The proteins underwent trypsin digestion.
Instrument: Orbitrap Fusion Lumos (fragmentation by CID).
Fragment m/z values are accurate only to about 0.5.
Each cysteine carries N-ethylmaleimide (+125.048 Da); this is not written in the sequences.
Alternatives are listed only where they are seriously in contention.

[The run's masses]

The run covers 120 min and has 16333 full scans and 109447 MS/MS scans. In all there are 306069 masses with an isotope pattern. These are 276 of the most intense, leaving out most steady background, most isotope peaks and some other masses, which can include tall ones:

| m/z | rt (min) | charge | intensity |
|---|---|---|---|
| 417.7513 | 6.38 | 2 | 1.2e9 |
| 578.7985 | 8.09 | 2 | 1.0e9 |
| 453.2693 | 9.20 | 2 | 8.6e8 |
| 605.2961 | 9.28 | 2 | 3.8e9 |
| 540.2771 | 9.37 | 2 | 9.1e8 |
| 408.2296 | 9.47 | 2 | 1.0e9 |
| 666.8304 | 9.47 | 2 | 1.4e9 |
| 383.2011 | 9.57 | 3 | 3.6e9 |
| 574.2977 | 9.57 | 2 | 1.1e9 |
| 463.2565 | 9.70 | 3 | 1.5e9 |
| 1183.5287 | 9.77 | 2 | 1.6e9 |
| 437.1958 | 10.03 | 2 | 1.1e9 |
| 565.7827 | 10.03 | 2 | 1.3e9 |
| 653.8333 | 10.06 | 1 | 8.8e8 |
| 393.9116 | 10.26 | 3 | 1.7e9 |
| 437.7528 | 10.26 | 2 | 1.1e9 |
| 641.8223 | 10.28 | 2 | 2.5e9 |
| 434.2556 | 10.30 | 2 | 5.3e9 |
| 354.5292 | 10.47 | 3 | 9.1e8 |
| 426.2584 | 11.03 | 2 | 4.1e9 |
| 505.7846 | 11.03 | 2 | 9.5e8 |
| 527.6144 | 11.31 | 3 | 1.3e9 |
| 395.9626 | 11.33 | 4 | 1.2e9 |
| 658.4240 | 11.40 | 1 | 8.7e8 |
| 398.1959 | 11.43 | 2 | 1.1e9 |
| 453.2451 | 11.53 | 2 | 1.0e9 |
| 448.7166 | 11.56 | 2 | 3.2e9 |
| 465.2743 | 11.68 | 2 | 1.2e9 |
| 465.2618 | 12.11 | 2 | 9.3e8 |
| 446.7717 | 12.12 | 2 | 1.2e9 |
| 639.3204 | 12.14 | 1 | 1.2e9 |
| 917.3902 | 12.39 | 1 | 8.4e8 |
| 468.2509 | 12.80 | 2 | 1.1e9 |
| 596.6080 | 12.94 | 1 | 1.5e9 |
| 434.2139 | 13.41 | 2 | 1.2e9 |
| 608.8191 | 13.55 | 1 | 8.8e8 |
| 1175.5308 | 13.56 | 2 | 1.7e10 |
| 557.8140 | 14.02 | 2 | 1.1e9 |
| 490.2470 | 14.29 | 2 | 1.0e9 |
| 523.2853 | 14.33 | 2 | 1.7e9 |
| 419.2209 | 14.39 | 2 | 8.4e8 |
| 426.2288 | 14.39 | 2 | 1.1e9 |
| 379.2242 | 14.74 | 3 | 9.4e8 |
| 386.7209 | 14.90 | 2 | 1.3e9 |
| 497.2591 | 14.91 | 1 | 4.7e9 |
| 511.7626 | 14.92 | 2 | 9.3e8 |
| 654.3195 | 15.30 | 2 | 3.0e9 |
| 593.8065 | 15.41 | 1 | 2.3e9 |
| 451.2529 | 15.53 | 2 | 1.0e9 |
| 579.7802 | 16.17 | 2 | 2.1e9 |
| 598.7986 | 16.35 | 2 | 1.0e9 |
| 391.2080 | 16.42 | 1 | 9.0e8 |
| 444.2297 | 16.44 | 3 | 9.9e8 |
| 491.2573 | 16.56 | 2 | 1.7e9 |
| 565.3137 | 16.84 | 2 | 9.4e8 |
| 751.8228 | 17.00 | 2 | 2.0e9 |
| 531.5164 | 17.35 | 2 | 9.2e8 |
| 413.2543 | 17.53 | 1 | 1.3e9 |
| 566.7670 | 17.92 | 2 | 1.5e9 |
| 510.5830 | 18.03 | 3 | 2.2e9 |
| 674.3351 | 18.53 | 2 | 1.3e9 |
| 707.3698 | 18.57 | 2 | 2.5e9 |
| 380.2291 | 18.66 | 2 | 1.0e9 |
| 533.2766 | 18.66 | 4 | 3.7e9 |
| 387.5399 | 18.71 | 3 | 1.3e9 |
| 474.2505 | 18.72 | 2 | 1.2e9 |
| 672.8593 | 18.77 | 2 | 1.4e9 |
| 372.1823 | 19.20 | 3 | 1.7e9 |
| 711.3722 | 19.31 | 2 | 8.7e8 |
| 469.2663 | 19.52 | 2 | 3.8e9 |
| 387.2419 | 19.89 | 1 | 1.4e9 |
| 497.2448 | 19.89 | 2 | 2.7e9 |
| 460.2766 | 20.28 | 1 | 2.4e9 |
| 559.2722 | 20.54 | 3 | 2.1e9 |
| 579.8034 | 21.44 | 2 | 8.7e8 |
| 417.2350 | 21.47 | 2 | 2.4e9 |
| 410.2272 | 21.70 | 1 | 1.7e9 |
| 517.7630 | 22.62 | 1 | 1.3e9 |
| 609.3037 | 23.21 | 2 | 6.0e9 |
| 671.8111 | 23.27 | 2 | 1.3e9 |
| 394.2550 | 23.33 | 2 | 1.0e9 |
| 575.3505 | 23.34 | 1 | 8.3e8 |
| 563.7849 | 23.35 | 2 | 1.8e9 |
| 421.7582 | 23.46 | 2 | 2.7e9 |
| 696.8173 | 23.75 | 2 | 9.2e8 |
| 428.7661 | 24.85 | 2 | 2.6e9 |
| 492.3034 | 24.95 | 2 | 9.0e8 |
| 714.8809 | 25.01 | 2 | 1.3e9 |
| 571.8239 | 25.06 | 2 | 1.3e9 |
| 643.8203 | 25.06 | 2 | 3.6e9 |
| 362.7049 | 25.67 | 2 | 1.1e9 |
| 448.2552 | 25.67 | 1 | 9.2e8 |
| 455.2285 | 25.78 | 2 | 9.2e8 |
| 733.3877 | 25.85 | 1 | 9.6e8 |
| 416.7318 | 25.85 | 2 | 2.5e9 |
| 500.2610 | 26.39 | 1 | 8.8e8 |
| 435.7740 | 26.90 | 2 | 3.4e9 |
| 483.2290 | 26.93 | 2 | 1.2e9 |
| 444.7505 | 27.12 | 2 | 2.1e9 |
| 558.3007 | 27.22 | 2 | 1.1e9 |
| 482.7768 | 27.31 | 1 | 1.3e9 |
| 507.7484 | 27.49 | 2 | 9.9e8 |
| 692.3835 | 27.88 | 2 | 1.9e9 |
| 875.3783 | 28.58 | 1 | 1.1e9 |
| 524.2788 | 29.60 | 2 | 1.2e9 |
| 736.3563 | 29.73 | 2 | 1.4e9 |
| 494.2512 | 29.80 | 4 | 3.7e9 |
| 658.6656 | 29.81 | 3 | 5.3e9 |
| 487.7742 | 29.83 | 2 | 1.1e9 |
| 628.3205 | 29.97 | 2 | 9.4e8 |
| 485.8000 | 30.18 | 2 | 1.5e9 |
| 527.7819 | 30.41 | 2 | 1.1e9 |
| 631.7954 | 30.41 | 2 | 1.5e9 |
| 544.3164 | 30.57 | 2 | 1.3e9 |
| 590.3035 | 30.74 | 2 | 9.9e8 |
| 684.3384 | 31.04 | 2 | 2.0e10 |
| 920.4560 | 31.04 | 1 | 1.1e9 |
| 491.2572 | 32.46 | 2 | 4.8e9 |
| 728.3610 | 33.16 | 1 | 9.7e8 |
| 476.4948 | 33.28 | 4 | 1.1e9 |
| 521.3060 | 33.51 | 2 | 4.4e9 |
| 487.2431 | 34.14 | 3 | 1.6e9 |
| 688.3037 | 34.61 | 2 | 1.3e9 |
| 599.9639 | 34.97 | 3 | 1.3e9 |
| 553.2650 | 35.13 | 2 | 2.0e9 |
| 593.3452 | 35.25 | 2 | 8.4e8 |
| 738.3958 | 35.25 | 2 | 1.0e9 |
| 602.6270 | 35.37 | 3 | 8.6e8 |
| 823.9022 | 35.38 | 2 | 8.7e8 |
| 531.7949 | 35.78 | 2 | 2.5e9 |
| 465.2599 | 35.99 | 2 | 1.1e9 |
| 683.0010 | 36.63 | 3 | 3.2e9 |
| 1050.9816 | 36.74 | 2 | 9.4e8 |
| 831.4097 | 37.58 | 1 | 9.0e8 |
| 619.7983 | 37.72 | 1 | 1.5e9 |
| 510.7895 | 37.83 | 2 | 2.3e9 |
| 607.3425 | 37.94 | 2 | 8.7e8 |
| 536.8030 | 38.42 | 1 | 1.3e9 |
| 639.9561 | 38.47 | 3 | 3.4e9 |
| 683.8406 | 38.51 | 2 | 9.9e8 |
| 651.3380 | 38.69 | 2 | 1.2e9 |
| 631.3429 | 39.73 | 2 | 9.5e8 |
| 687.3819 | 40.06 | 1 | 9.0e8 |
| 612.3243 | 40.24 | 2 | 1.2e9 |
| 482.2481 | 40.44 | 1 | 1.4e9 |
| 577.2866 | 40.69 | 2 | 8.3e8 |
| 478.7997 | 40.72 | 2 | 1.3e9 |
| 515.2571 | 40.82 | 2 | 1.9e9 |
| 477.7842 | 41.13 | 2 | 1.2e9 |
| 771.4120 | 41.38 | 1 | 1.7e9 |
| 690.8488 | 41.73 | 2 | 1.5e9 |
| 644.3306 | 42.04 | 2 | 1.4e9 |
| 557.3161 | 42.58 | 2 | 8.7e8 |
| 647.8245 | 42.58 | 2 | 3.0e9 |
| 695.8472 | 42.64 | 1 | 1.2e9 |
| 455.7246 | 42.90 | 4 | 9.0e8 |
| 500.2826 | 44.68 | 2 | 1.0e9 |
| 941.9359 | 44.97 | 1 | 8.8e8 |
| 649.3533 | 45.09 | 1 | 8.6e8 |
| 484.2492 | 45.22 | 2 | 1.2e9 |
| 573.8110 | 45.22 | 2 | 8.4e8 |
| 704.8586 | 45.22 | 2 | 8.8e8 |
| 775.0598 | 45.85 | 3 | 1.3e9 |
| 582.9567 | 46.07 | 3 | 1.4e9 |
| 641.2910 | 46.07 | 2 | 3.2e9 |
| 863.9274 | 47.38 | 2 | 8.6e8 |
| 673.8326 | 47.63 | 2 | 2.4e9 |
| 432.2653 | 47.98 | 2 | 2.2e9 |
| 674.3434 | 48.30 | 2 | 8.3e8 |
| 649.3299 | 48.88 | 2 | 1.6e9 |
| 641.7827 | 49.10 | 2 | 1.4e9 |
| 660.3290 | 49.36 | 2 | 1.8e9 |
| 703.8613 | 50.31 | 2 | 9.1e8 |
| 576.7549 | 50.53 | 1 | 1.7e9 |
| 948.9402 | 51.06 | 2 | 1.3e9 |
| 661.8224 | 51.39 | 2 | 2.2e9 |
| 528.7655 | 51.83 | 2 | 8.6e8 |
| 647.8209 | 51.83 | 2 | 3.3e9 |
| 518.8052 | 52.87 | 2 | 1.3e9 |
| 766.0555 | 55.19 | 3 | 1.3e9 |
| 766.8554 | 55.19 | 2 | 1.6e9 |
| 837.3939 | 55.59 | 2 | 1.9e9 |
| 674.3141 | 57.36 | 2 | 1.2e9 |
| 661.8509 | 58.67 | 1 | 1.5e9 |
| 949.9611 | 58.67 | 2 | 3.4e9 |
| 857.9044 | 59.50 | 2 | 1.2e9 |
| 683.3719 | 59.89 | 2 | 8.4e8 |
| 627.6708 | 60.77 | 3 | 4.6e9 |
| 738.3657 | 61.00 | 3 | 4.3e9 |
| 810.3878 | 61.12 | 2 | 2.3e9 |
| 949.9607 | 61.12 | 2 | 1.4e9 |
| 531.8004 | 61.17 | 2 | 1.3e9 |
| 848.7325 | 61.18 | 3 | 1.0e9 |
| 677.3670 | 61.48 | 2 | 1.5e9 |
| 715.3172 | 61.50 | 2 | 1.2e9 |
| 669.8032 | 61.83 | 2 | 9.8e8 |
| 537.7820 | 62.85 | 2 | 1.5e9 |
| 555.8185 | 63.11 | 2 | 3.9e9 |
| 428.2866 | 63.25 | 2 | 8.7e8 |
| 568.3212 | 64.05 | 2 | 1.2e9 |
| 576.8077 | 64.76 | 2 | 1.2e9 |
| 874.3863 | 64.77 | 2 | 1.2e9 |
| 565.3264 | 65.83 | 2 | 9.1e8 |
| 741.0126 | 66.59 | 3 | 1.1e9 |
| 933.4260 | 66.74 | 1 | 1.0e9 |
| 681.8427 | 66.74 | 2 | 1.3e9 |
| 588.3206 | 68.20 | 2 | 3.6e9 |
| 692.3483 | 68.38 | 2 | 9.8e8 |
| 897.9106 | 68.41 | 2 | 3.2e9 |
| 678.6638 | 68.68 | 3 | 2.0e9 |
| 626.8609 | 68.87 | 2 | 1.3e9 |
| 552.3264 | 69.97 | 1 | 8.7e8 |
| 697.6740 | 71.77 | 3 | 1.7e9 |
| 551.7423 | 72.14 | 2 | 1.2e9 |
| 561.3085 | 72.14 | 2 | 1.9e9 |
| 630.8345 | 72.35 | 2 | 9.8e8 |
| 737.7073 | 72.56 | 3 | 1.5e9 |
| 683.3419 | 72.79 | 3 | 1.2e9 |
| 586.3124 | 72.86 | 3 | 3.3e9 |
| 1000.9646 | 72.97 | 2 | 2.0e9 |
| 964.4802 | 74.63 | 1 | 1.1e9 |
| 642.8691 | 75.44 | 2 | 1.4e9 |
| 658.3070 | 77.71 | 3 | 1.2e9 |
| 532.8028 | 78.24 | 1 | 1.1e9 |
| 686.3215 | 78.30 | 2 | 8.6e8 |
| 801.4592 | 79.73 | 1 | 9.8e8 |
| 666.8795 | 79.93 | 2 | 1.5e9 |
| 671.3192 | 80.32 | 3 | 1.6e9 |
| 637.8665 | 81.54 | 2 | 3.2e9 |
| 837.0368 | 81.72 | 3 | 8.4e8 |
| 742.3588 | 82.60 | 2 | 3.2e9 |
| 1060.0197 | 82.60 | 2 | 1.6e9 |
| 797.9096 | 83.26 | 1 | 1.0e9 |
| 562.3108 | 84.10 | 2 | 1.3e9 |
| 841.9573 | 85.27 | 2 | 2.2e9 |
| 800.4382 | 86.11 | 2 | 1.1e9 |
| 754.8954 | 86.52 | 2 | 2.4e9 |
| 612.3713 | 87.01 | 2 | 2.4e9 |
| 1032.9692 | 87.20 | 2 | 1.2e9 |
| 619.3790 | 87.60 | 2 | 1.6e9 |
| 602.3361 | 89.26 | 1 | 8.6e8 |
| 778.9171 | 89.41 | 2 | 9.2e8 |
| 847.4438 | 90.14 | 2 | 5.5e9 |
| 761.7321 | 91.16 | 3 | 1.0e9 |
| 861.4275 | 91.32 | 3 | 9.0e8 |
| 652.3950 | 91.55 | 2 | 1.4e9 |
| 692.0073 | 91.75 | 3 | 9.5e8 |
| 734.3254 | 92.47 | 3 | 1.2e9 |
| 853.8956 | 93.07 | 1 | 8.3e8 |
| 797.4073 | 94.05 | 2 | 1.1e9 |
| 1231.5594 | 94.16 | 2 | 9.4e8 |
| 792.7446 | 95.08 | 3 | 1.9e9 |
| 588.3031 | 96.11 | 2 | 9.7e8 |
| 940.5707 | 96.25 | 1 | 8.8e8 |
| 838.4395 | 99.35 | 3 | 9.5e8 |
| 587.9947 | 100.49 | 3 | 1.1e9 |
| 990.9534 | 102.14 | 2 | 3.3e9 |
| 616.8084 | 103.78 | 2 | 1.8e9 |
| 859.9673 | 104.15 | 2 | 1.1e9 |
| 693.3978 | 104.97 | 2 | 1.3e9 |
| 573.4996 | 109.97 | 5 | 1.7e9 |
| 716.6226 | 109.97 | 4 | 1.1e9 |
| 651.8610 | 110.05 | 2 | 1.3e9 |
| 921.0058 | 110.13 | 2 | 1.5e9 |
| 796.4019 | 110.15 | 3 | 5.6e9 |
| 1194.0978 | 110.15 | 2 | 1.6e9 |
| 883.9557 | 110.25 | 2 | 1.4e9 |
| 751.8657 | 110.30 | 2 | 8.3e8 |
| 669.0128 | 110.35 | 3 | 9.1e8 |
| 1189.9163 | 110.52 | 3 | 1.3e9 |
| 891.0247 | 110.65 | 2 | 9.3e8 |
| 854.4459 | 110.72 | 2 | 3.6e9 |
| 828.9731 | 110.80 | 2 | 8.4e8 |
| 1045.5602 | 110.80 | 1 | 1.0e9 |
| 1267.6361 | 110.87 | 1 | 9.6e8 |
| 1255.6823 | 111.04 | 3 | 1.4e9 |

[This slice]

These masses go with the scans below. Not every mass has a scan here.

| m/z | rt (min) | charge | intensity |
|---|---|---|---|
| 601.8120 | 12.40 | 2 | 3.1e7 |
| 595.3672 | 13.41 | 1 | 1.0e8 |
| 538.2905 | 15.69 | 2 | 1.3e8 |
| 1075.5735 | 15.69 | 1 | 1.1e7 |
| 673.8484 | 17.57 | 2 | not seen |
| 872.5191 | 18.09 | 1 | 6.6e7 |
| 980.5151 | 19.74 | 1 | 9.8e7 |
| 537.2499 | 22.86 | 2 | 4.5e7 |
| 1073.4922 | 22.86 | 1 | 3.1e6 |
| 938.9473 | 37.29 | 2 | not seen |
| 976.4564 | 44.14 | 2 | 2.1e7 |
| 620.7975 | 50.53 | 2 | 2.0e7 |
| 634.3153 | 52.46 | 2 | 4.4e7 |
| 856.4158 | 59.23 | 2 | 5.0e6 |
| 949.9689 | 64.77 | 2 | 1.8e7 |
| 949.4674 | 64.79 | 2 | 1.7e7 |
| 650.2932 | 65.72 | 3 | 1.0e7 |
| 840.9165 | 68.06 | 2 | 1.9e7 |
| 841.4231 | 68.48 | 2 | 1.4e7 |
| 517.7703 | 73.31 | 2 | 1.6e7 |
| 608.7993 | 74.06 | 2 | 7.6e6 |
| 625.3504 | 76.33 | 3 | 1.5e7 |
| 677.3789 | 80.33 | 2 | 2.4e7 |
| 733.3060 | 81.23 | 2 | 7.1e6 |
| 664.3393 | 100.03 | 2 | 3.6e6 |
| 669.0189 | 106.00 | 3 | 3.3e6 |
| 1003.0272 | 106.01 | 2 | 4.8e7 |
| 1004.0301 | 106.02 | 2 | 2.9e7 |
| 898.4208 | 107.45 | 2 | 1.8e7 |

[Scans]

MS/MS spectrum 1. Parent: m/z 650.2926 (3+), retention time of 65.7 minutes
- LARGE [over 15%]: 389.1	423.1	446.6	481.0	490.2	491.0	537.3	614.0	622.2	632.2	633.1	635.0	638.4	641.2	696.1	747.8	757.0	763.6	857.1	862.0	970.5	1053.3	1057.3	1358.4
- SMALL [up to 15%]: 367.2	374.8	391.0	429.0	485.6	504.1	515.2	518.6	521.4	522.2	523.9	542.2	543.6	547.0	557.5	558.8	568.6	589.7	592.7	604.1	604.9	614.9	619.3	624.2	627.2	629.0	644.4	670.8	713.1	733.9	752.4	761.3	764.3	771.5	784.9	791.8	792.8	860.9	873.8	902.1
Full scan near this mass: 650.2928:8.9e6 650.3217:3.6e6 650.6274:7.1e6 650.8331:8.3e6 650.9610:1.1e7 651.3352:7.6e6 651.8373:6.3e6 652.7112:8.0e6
Rank 1: REHPAWDSLCFDYGK (0.99)
Fragment annotation: y3 367.2, y6 857.1, y6++ 429.0, y7++ 485.6, y8 1057.3, y10 1358.4, y12++ 763.6, b3 423.1, b6++ 389.1, b7++ 446.6, b8++ 490.2, b9++ 547.0, b12++ 791.8, b13++ 873.8, parent-H2O+++ 644.4

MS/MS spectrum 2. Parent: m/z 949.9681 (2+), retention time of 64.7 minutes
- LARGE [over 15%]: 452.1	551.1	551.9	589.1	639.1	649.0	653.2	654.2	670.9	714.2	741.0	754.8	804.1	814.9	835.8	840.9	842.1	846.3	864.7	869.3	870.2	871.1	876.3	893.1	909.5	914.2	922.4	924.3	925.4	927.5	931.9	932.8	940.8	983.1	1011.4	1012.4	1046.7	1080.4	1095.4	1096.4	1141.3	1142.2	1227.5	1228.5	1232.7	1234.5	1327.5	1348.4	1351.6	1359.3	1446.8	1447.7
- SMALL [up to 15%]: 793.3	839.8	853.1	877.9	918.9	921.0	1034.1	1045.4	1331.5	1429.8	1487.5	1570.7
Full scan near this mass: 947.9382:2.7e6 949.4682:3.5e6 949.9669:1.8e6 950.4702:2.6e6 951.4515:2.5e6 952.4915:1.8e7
Rank 1: NTINEVSESPLYVNYR selected as M+1 (0.85)
Fragment annotation: y3 452.1, y4 551.1, y5 714.2, y7 924.3, y8 1011.4, y10 1227.5, b13 1446.8, b6-H2O 653.2, b8-H2O 869.3, y4 isotope 551.9

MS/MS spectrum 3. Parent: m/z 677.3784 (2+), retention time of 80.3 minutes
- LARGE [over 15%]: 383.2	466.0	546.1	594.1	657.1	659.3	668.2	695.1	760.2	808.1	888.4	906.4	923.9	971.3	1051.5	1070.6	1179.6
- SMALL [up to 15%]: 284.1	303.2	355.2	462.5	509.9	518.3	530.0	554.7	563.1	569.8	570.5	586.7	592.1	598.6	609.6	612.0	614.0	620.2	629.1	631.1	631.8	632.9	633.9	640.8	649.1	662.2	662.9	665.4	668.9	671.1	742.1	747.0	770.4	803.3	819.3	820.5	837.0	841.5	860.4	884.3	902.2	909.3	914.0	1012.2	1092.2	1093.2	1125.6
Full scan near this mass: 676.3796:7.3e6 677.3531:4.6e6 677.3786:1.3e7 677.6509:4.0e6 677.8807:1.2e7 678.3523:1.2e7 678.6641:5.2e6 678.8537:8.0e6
Rank 1: GLLVYLTQYQR (0.99)
Fragment annotation: y2 303.2, y3 466.0, y4 594.1, y5 695.1, y6 808.1, y7 971.3, y8 1070.6, y9++ 592.1, b3 284.1, b4 383.2, b5 546.1, b6 659.3, b7 760.2, b8 888.4, b9 1051.5, b10 1179.6, a4 355.2, a8 860.4, parent-H2O++ 668.2

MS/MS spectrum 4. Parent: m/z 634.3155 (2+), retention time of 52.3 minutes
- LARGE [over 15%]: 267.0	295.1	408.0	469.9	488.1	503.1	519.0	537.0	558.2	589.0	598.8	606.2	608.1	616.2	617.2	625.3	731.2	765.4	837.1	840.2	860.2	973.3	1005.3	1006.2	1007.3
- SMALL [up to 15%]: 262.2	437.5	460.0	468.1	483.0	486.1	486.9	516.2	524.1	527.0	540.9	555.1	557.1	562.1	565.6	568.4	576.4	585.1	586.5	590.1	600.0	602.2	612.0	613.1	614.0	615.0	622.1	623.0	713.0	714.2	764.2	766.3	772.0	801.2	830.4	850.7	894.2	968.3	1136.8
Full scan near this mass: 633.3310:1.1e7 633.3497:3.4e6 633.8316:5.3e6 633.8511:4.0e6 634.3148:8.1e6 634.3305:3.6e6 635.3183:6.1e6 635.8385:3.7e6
Rank 1: MYLEVEEINK (0.99)
Fragment annotation: y4 503.1, y6 731.2, y7 860.2, y8 973.3, b2 295.1, b3 408.0, b4 537.0, b7 894.2, y6-NH3 714.2, b4-H2O 519.0, a5 608.1, parent-H2O++ 625.3

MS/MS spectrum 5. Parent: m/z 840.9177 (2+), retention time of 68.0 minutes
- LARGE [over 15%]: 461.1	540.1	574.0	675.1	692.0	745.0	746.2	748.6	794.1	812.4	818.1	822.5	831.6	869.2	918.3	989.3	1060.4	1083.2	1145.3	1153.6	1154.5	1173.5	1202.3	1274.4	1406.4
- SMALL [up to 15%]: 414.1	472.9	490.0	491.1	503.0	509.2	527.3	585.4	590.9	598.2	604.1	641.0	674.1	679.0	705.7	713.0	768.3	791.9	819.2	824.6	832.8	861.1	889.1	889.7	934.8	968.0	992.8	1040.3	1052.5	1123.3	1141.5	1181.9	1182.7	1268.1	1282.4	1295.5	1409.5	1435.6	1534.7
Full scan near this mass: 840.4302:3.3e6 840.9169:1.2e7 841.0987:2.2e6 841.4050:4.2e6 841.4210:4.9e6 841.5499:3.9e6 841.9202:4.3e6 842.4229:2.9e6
Rank 1: LAASAIADVCTPGNPR (0.99)
Fragment annotation: y5 540.1, y6 641.0, y7 869.2, y9 1083.2, y10 1154.5, b5 414.1, b6 527.3, b7 598.2, b9 812.4, b10 1040.3, b11 1141.5, b13 1295.5, b14 1409.5, b6-H2O 509.2, b11-H2O 1123.3, parent-H2O++ 831.6

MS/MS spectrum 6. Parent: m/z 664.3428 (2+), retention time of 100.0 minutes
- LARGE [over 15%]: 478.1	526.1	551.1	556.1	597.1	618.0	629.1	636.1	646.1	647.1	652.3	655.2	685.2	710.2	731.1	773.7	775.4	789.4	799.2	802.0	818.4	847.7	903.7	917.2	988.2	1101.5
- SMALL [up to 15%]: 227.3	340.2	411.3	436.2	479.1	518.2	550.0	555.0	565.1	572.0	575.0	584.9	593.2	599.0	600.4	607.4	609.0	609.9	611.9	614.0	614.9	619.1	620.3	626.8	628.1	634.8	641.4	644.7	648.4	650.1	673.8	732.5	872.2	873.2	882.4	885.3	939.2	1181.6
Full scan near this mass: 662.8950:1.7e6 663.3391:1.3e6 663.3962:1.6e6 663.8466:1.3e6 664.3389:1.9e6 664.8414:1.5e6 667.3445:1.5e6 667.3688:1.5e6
Rank 1: LILADALCYAH (0.90)
Fragment annotation: y4 618.0, y5 731.1, y6 802.0, y7 917.2, y8 988.2, y9++ 551.1, b5 526.1, b6 597.1, b7 710.2, y9 or b9 1101.5, parent-H2O++ 655.2, y4 isotope 619.1

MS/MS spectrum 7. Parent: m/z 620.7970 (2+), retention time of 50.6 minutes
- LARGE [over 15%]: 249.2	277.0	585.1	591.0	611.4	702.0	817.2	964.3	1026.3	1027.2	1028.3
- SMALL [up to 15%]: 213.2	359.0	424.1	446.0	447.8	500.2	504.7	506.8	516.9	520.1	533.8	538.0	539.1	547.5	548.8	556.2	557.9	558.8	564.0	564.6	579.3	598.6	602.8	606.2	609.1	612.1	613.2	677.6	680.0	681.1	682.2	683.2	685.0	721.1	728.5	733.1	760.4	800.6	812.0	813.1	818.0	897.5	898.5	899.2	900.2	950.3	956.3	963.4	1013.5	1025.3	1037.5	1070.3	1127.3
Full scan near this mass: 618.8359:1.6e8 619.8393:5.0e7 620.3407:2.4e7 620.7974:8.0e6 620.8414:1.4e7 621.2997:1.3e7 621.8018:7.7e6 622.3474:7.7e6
Rank 1: LYFDYYQTK (0.98)
Fragment annotation: y6 817.2, y7 964.3, y8 1127.3, y8++ 564.6, b2 277.0, b3 424.1, y3-NH3 359.0, y4 or b4 539.1, y6 isotope 818.0

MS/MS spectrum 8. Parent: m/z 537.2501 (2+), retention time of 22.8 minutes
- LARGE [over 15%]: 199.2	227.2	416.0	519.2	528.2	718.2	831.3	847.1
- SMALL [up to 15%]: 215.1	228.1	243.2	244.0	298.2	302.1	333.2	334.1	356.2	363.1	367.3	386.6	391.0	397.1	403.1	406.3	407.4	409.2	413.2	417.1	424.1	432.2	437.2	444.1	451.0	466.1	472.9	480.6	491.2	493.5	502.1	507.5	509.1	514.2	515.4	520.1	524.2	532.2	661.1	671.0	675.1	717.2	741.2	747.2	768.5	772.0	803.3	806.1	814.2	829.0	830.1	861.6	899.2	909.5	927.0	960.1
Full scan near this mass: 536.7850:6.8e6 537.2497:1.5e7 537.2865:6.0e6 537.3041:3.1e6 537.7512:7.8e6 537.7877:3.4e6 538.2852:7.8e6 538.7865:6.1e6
Rank 1: LLEGEECR (0.99)
Fragment annotation: y2 403.1, y3 532.2, y4 661.1, y5 718.2, y6 847.1, y6++ 424.1, y7++ 480.6, b2 227.2, b3 356.2, a2 199.2, parent-H2O++ 528.2

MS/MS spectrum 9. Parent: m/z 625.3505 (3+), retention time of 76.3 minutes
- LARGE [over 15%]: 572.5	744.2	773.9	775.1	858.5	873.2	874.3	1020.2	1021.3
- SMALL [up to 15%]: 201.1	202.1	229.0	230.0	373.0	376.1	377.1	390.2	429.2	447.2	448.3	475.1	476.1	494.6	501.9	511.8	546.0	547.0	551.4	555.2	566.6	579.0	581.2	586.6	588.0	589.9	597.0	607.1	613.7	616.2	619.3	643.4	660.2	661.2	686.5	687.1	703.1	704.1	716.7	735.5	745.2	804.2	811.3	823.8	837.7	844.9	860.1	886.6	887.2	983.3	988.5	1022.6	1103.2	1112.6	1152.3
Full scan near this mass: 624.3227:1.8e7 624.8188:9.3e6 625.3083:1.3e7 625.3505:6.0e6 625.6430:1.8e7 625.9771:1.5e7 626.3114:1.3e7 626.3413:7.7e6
Rank 1: KAELIAFEDLGAEALRK (0.90)
Fragment annotation: y7 744.2, y8++ 429.2, y10++ 551.4, y14++ 773.9, y16++ 873.2, b5 555.2, b10-H2O 1112.6, y7 isotope 745.2

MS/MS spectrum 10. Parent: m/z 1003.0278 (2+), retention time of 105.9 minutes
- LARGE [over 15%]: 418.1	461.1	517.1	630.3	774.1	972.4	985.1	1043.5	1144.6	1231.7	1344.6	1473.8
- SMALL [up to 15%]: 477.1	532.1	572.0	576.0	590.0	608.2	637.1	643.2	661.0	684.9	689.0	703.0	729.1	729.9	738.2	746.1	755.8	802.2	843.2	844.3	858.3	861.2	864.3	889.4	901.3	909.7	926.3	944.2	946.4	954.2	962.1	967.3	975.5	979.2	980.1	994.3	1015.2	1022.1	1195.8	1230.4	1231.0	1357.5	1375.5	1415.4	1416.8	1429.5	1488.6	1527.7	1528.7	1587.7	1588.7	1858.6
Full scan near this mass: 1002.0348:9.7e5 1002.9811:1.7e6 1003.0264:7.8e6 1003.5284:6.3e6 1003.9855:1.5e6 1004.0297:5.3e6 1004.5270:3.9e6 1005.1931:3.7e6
Rank 1: APTFDELSTANEVLVTGIK (0.99)
Fragment annotation: y4 418.1, y5 517.1, y6 630.3, y8 858.3, y9 972.4, y10 1043.5, y11 1144.6, y12 1231.7, y13 1344.6, y14 1473.8, y15 1588.7, y18++ 967.3, b5 532.1, b6 661.0, b7 774.1, b8 861.2, b9 962.1, b13 1375.5, b14 1488.6, b15 1587.7, b18 1858.6, b6-H2O 643.2, b8-H2O 843.2, b9-H2O 944.2, b10-H2O 1015.2, b13-H2O 1357.5, a7 746.1, b8-H2O isotope 844.3

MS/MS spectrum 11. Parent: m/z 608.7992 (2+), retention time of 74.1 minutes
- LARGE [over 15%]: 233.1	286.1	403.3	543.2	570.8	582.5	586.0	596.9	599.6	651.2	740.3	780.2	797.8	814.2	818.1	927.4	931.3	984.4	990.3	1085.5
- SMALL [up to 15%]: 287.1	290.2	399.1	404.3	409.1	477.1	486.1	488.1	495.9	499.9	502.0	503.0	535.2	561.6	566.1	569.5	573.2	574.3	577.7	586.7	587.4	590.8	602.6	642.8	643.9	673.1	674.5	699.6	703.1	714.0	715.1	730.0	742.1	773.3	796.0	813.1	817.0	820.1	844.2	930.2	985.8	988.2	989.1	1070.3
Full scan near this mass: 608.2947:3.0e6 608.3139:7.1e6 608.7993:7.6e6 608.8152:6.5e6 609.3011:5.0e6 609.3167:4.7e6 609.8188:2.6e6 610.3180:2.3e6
Rank 1: MTGFEYDILK (0.99)
Fragment annotation: y4 488.1, y5 651.2, y6 780.2, y7 927.4, y8 984.4, y9 1085.5, y9++ 543.2, b2 233.1, b3 290.2, b5 566.1, b7 844.2, b9 1070.3, a4 409.1, parent-H2O++ 599.6

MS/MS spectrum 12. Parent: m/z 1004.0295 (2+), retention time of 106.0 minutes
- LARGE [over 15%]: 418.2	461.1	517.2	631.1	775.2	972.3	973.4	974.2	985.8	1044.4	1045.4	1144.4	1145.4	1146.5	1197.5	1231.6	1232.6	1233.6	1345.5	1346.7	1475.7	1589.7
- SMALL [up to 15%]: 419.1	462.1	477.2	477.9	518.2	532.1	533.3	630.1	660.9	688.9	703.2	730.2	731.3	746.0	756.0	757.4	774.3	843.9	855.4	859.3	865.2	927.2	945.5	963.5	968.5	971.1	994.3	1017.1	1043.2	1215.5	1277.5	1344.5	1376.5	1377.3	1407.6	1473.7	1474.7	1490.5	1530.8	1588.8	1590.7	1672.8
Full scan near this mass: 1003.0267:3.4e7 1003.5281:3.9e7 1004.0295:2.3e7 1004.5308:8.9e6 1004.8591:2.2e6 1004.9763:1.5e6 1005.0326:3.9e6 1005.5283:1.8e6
Rank 1: APTFDELSTAN[Deamidated]EVLVTGIK selected as M+1 (0.85)
Fragment annotation: y4 418.2, y5 517.2, y9 973.4, y10 1044.4, y11 1145.4, y12 1232.6, y15 1589.7, b5 532.1, b7 774.3, b12 1277.5, b13 1376.5, y12-NH3 1215.5, b16-NH3 1672.8, parent-H2O++ 994.3, y4 isotope 419.1, y9 isotope 974.2, y11 isotope 1146.5, y15 isotope 1590.7

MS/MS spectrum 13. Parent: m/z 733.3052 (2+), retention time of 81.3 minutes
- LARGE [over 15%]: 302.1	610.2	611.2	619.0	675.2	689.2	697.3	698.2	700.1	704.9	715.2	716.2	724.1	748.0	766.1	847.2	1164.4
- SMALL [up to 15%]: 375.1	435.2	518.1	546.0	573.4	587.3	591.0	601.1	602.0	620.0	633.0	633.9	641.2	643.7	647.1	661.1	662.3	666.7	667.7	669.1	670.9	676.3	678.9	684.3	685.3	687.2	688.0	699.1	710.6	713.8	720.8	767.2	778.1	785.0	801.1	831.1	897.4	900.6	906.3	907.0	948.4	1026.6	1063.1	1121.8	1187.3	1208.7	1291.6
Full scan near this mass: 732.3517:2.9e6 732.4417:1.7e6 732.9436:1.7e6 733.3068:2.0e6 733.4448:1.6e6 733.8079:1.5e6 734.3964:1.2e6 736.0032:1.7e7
Rank 1: DWTDTFPECAR (0.99)
Fragment annotation: y5 700.1, y6 847.2, y7 948.4, y8 1063.1, y9 1164.4, b2 302.1, b4 518.1, b5 619.0, b6 766.1, b5-H2O 601.1, b6-H2O 748.0, a3 375.1, a5 591.0, parent-H2O++ 724.1, b5 isotope 620.0, b6 isotope 767.2

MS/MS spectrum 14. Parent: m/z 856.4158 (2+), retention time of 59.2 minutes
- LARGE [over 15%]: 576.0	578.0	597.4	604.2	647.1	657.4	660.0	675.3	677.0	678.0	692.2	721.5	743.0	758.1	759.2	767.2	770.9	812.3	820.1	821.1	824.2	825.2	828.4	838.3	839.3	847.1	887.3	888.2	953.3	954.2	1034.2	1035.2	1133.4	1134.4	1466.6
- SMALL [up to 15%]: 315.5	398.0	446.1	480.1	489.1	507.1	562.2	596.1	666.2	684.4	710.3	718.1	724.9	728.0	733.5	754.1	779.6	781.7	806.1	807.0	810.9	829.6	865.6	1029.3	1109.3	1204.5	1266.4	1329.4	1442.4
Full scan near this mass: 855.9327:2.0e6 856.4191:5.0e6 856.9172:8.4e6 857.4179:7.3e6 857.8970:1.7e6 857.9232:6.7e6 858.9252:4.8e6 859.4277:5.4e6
Rank 1: YLETAVFEPTN[Deamidated]AEAR (0.85) or YLETAVFEPTNAEAR selected as M+1 (0.10)
The 1 Da shift has two readings: isotope or deamidation.
Fragment annotation, taking the likeliest candidate: y4 446.1, y7 759.2, y8 888.2, y9 1035.2, y10 1134.4, y13++ 718.1, b4 507.1, b5 578.0, b6 677.0, b7 824.2, b8 953.3, b11 1266.4, b13 1466.6, b4-H2O 489.1, b10-H2O 1133.4, parent-H2O++ 847.1

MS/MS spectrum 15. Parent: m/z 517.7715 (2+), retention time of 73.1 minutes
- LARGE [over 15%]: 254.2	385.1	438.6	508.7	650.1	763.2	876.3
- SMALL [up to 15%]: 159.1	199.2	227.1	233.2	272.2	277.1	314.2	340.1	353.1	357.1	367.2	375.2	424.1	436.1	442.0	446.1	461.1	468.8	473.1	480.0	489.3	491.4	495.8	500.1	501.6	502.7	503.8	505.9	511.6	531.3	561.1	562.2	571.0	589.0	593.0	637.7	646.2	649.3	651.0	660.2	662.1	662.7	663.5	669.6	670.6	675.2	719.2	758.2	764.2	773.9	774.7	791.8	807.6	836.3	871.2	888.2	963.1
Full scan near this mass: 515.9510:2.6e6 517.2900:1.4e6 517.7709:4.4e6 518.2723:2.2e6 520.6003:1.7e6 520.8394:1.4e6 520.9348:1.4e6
Rank 1: ASILGFACK (0.99)
Fragment annotation: y2 375.2, y3 446.1, y4 593.0, y5 650.1, y6 763.2, y7 876.3, y7++ 438.6, b3 272.2, b4 385.1, b5 442.0, b7 660.2, b8 888.2, b3-H2O 254.2, b5-H2O 424.1, y2-H2O or a4 357.1, parent-H2O++ 508.7, y5 isotope 651.0, y6 isotope 764.2

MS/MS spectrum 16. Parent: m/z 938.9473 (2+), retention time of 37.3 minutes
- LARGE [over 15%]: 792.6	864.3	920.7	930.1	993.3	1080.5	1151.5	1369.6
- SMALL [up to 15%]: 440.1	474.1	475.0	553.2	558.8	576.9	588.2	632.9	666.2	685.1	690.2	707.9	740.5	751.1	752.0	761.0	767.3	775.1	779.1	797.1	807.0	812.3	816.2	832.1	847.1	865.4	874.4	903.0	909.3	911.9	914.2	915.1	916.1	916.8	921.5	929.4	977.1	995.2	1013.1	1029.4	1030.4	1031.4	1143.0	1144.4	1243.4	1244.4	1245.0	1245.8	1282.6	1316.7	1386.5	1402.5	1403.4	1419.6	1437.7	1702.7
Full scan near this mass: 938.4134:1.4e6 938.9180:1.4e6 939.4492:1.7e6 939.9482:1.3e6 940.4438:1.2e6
Rank 1: EYSQSMASEPTLLQHR (0.99)
Fragment annotation: y3 440.1, y4 553.2, y5 666.2, y6 767.3, y7 864.3, y8 993.3, y9 1080.5, y10 1151.5, y11 1282.6, y12 1369.6, y14++ 792.6, y15++ 874.4, b7 797.1, b15 1702.7, b9-H2O 995.2, b13-H2O 1419.6, parent-H2O++ 930.1, y7 isotope 865.4

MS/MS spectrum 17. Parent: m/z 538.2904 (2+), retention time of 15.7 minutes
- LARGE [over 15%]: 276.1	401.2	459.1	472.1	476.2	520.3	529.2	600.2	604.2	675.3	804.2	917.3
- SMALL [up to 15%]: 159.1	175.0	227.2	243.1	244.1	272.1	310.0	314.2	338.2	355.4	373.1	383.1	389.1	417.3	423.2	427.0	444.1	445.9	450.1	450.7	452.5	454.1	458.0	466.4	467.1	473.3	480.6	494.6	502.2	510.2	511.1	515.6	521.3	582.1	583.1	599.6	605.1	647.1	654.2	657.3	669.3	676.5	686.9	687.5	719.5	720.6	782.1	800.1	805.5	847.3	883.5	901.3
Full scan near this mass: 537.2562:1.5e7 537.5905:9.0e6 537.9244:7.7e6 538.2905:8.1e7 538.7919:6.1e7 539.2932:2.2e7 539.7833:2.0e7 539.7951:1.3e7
Rank 1: SALEAQSITR (0.99)
Fragment annotation: y1 175.0, y2 276.1, y3 389.1, y4 476.2, y5 604.2, y6 675.3, y6++ 338.2, y7 804.2, y8 917.3, y8++ 459.1, b3 272.1, b4 401.2, b5 472.1, b6 600.2, b8 800.1, b9 901.3, b4-H2O 383.1, b5-H2O 454.1, b6-H2O 582.1, b6-NH3 583.1, b7-H2O 669.3, a4 373.1, a5 444.1, parent-H2O++ 529.2, y5 isotope 605.1

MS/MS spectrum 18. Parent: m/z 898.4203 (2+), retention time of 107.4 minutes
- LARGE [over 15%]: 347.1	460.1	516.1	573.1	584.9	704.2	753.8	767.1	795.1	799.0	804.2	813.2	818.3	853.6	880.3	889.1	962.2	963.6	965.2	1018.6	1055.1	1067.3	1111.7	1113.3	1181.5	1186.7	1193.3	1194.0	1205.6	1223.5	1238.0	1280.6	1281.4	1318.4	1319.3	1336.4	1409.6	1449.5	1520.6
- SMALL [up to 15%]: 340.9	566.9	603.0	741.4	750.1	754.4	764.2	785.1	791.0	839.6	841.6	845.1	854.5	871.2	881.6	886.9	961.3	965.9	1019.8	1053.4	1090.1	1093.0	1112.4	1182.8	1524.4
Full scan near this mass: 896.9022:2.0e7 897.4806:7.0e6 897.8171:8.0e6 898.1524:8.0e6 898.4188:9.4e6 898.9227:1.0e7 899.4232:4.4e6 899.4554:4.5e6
Rank 1: LGTDESCFNMILATR (0.99)
Fragment annotation: y3 347.1, y4 460.1, y5 573.1, y6 704.2, y7 818.3, y8 965.2, y9 1193.3, y10 1280.6, y11 1409.6, y12 1524.4, b5 516.1, b6 603.0, b10 1223.5, b11 1336.4, b12 1449.5, b13 1520.6, b11-H2O 1318.4, b7-H2O or y13++ 813.2, parent-H2O++ 889.1, y10 isotope 1281.4, b11-H2O isotope 1319.3

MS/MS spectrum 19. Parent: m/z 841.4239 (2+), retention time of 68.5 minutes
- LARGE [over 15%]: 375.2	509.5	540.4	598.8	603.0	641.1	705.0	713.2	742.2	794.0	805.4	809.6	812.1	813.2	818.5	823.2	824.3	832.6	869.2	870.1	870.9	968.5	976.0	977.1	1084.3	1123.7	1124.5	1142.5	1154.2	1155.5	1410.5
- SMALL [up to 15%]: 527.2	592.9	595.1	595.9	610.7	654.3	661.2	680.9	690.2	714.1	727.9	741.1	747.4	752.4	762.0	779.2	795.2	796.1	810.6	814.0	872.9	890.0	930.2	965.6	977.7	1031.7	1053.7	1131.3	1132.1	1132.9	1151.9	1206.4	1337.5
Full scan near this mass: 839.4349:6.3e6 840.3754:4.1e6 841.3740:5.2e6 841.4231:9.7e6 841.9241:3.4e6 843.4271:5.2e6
Rank 1: LAASAIADVCTPGNPR selected as M+1 (0.80)
Fragment annotation: y5 540.4, y6 641.1, y7 869.2, y10 1154.2, b6 527.2, b8 713.2, b9 812.1

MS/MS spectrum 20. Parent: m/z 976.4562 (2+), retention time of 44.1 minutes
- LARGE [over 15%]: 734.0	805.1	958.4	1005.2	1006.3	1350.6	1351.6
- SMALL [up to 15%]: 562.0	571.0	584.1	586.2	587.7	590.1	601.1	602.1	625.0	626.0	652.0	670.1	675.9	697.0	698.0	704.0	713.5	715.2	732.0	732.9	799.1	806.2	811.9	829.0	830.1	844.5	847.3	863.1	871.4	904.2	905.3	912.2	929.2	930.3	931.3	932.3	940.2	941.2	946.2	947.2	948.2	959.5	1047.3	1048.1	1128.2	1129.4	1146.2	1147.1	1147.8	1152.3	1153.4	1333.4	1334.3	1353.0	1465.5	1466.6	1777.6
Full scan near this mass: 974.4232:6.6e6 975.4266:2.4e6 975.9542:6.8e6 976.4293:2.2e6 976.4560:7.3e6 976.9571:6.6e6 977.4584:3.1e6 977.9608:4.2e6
Rank 1: no confident match

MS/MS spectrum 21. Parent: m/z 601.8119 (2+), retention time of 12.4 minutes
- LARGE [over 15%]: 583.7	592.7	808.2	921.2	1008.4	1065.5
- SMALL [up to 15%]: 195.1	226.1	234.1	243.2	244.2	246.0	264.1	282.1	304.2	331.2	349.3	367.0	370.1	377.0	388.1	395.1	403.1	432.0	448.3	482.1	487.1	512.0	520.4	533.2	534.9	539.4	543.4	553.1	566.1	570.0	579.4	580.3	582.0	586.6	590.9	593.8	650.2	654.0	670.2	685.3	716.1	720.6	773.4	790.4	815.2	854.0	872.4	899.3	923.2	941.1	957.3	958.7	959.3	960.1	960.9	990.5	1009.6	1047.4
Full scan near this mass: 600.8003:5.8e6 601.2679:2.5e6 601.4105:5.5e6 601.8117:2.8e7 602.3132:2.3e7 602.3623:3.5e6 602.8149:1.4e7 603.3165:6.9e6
Rank 1: HGTVSAYVGSPK (0.99)
Fragment annotation: y2 244.2, y3 331.2, y4 388.1, y5 487.1, y6 650.2, y8 808.2, y10 1008.4, y11 1065.5, b2 195.1, b4 395.1, b6 553.1, b7 716.1, b8 815.2, b9 872.4, b10 959.3, y2-H2O 226.1, y4-H2O 370.1, y8-H2O 790.4, y10-H2O 990.5, y11-H2O 1047.4, a4 367.0, parent-H2O++ 592.7, b10 isotope 960.1, y10 isotope 1009.6

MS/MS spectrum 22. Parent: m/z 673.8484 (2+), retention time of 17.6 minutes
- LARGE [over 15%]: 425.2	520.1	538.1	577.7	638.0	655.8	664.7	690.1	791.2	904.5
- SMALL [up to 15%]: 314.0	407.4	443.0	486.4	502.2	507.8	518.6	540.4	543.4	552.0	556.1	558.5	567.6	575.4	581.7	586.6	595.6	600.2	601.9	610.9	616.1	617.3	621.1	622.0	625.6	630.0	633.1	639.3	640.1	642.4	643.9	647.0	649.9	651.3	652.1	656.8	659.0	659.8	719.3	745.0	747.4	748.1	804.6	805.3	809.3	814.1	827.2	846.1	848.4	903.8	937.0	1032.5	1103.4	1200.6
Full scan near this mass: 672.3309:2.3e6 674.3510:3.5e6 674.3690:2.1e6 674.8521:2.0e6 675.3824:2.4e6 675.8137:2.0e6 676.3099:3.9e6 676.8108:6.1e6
Rank 1: ENAQITGINTGTK (0.99)
Fragment annotation: y5 520.1, y6 633.1, y7 690.1, y8 791.2, y9 904.5, y10 1032.5, y11 1103.4, b4 443.0, b5 556.1, b8 827.2, y5-H2O 502.2, b4-H2O 425.2, b5-H2O 538.1, b8-H2O 809.3, parent-H2O++ 664.7

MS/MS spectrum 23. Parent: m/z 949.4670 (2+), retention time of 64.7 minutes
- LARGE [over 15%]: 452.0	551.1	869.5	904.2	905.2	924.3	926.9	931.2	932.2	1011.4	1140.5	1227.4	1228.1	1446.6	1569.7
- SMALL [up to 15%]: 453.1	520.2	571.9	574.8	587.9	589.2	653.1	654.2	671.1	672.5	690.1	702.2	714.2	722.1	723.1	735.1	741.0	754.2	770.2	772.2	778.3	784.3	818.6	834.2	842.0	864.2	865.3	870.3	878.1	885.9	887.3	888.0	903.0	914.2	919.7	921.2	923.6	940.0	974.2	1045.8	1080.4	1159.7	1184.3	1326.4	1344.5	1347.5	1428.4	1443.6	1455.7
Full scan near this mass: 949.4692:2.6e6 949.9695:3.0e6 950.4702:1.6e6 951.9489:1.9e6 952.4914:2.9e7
Rank 1: NTINEVSESPLYVNYR (0.99)
Fragment annotation: y3 452.0, y4 551.1, y5 714.2, y7 924.3, y8 1011.4, y9 1140.5, y10 1227.4, y11 1326.4, y12 1455.7, y13 1569.7, y14++ 842.0, b5 571.9, b6 671.1, b8 887.3, b9 974.2, b11 1184.3, b12 1347.5, b13 1446.6, b6-H2O 653.1, b6-NH3 654.2, b7-NH3 741.0, b13-H2O 1428.4, y3 isotope 453.1

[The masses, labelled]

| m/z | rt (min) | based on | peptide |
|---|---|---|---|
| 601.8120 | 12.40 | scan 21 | HGTVSAYVGSPK |
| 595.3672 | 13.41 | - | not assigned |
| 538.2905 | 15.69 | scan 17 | SALEAQSITR |
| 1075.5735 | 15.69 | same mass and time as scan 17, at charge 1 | SALEAQSITR |
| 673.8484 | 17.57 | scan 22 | ENAQITGINTGTK |
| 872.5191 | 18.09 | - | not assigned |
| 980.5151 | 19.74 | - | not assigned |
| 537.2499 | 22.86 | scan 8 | LLEGEECR |
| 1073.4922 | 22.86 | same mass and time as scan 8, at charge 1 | LLEGEECR |
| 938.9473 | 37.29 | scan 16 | EYSQSMASEPTLLQHR |
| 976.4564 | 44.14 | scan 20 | not assigned |
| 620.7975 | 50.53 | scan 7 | LYFDYYQTK |
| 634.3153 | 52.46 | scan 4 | MYLEVEEINK |
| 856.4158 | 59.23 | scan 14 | YLETAVFEPTN[Deamidated]AEAR |
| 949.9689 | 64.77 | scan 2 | NTINEVSESPLYVNYR selected as M+1 |
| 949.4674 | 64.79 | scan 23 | NTINEVSESPLYVNYR |
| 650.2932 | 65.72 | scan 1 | REHPAWDSLCFDYGK |
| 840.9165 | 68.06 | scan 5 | LAASAIADVCTPGNPR |
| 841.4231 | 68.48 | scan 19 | LAASAIADVCTPGNPR selected as M+1 (uncertain) |
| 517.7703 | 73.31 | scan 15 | ASILGFACK |
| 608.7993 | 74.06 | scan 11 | MTGFEYDILK |
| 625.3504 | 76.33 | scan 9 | KAELIAFEDLGAEALRK |
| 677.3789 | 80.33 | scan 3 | GLLVYLTQYQR |
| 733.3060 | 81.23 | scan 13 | DWTDTFPECAR |
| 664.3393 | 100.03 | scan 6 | LILADALCYAH |
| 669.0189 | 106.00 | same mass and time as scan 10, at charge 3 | APTFDELSTANEVLVTGIK |
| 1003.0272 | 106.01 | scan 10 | APTFDELSTANEVLVTGIK |
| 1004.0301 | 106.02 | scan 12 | APTFDELSTAN[Deamidated]EVLVTGIK selected as M+1 |
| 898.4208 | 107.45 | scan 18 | LGTDESCFNMILATR |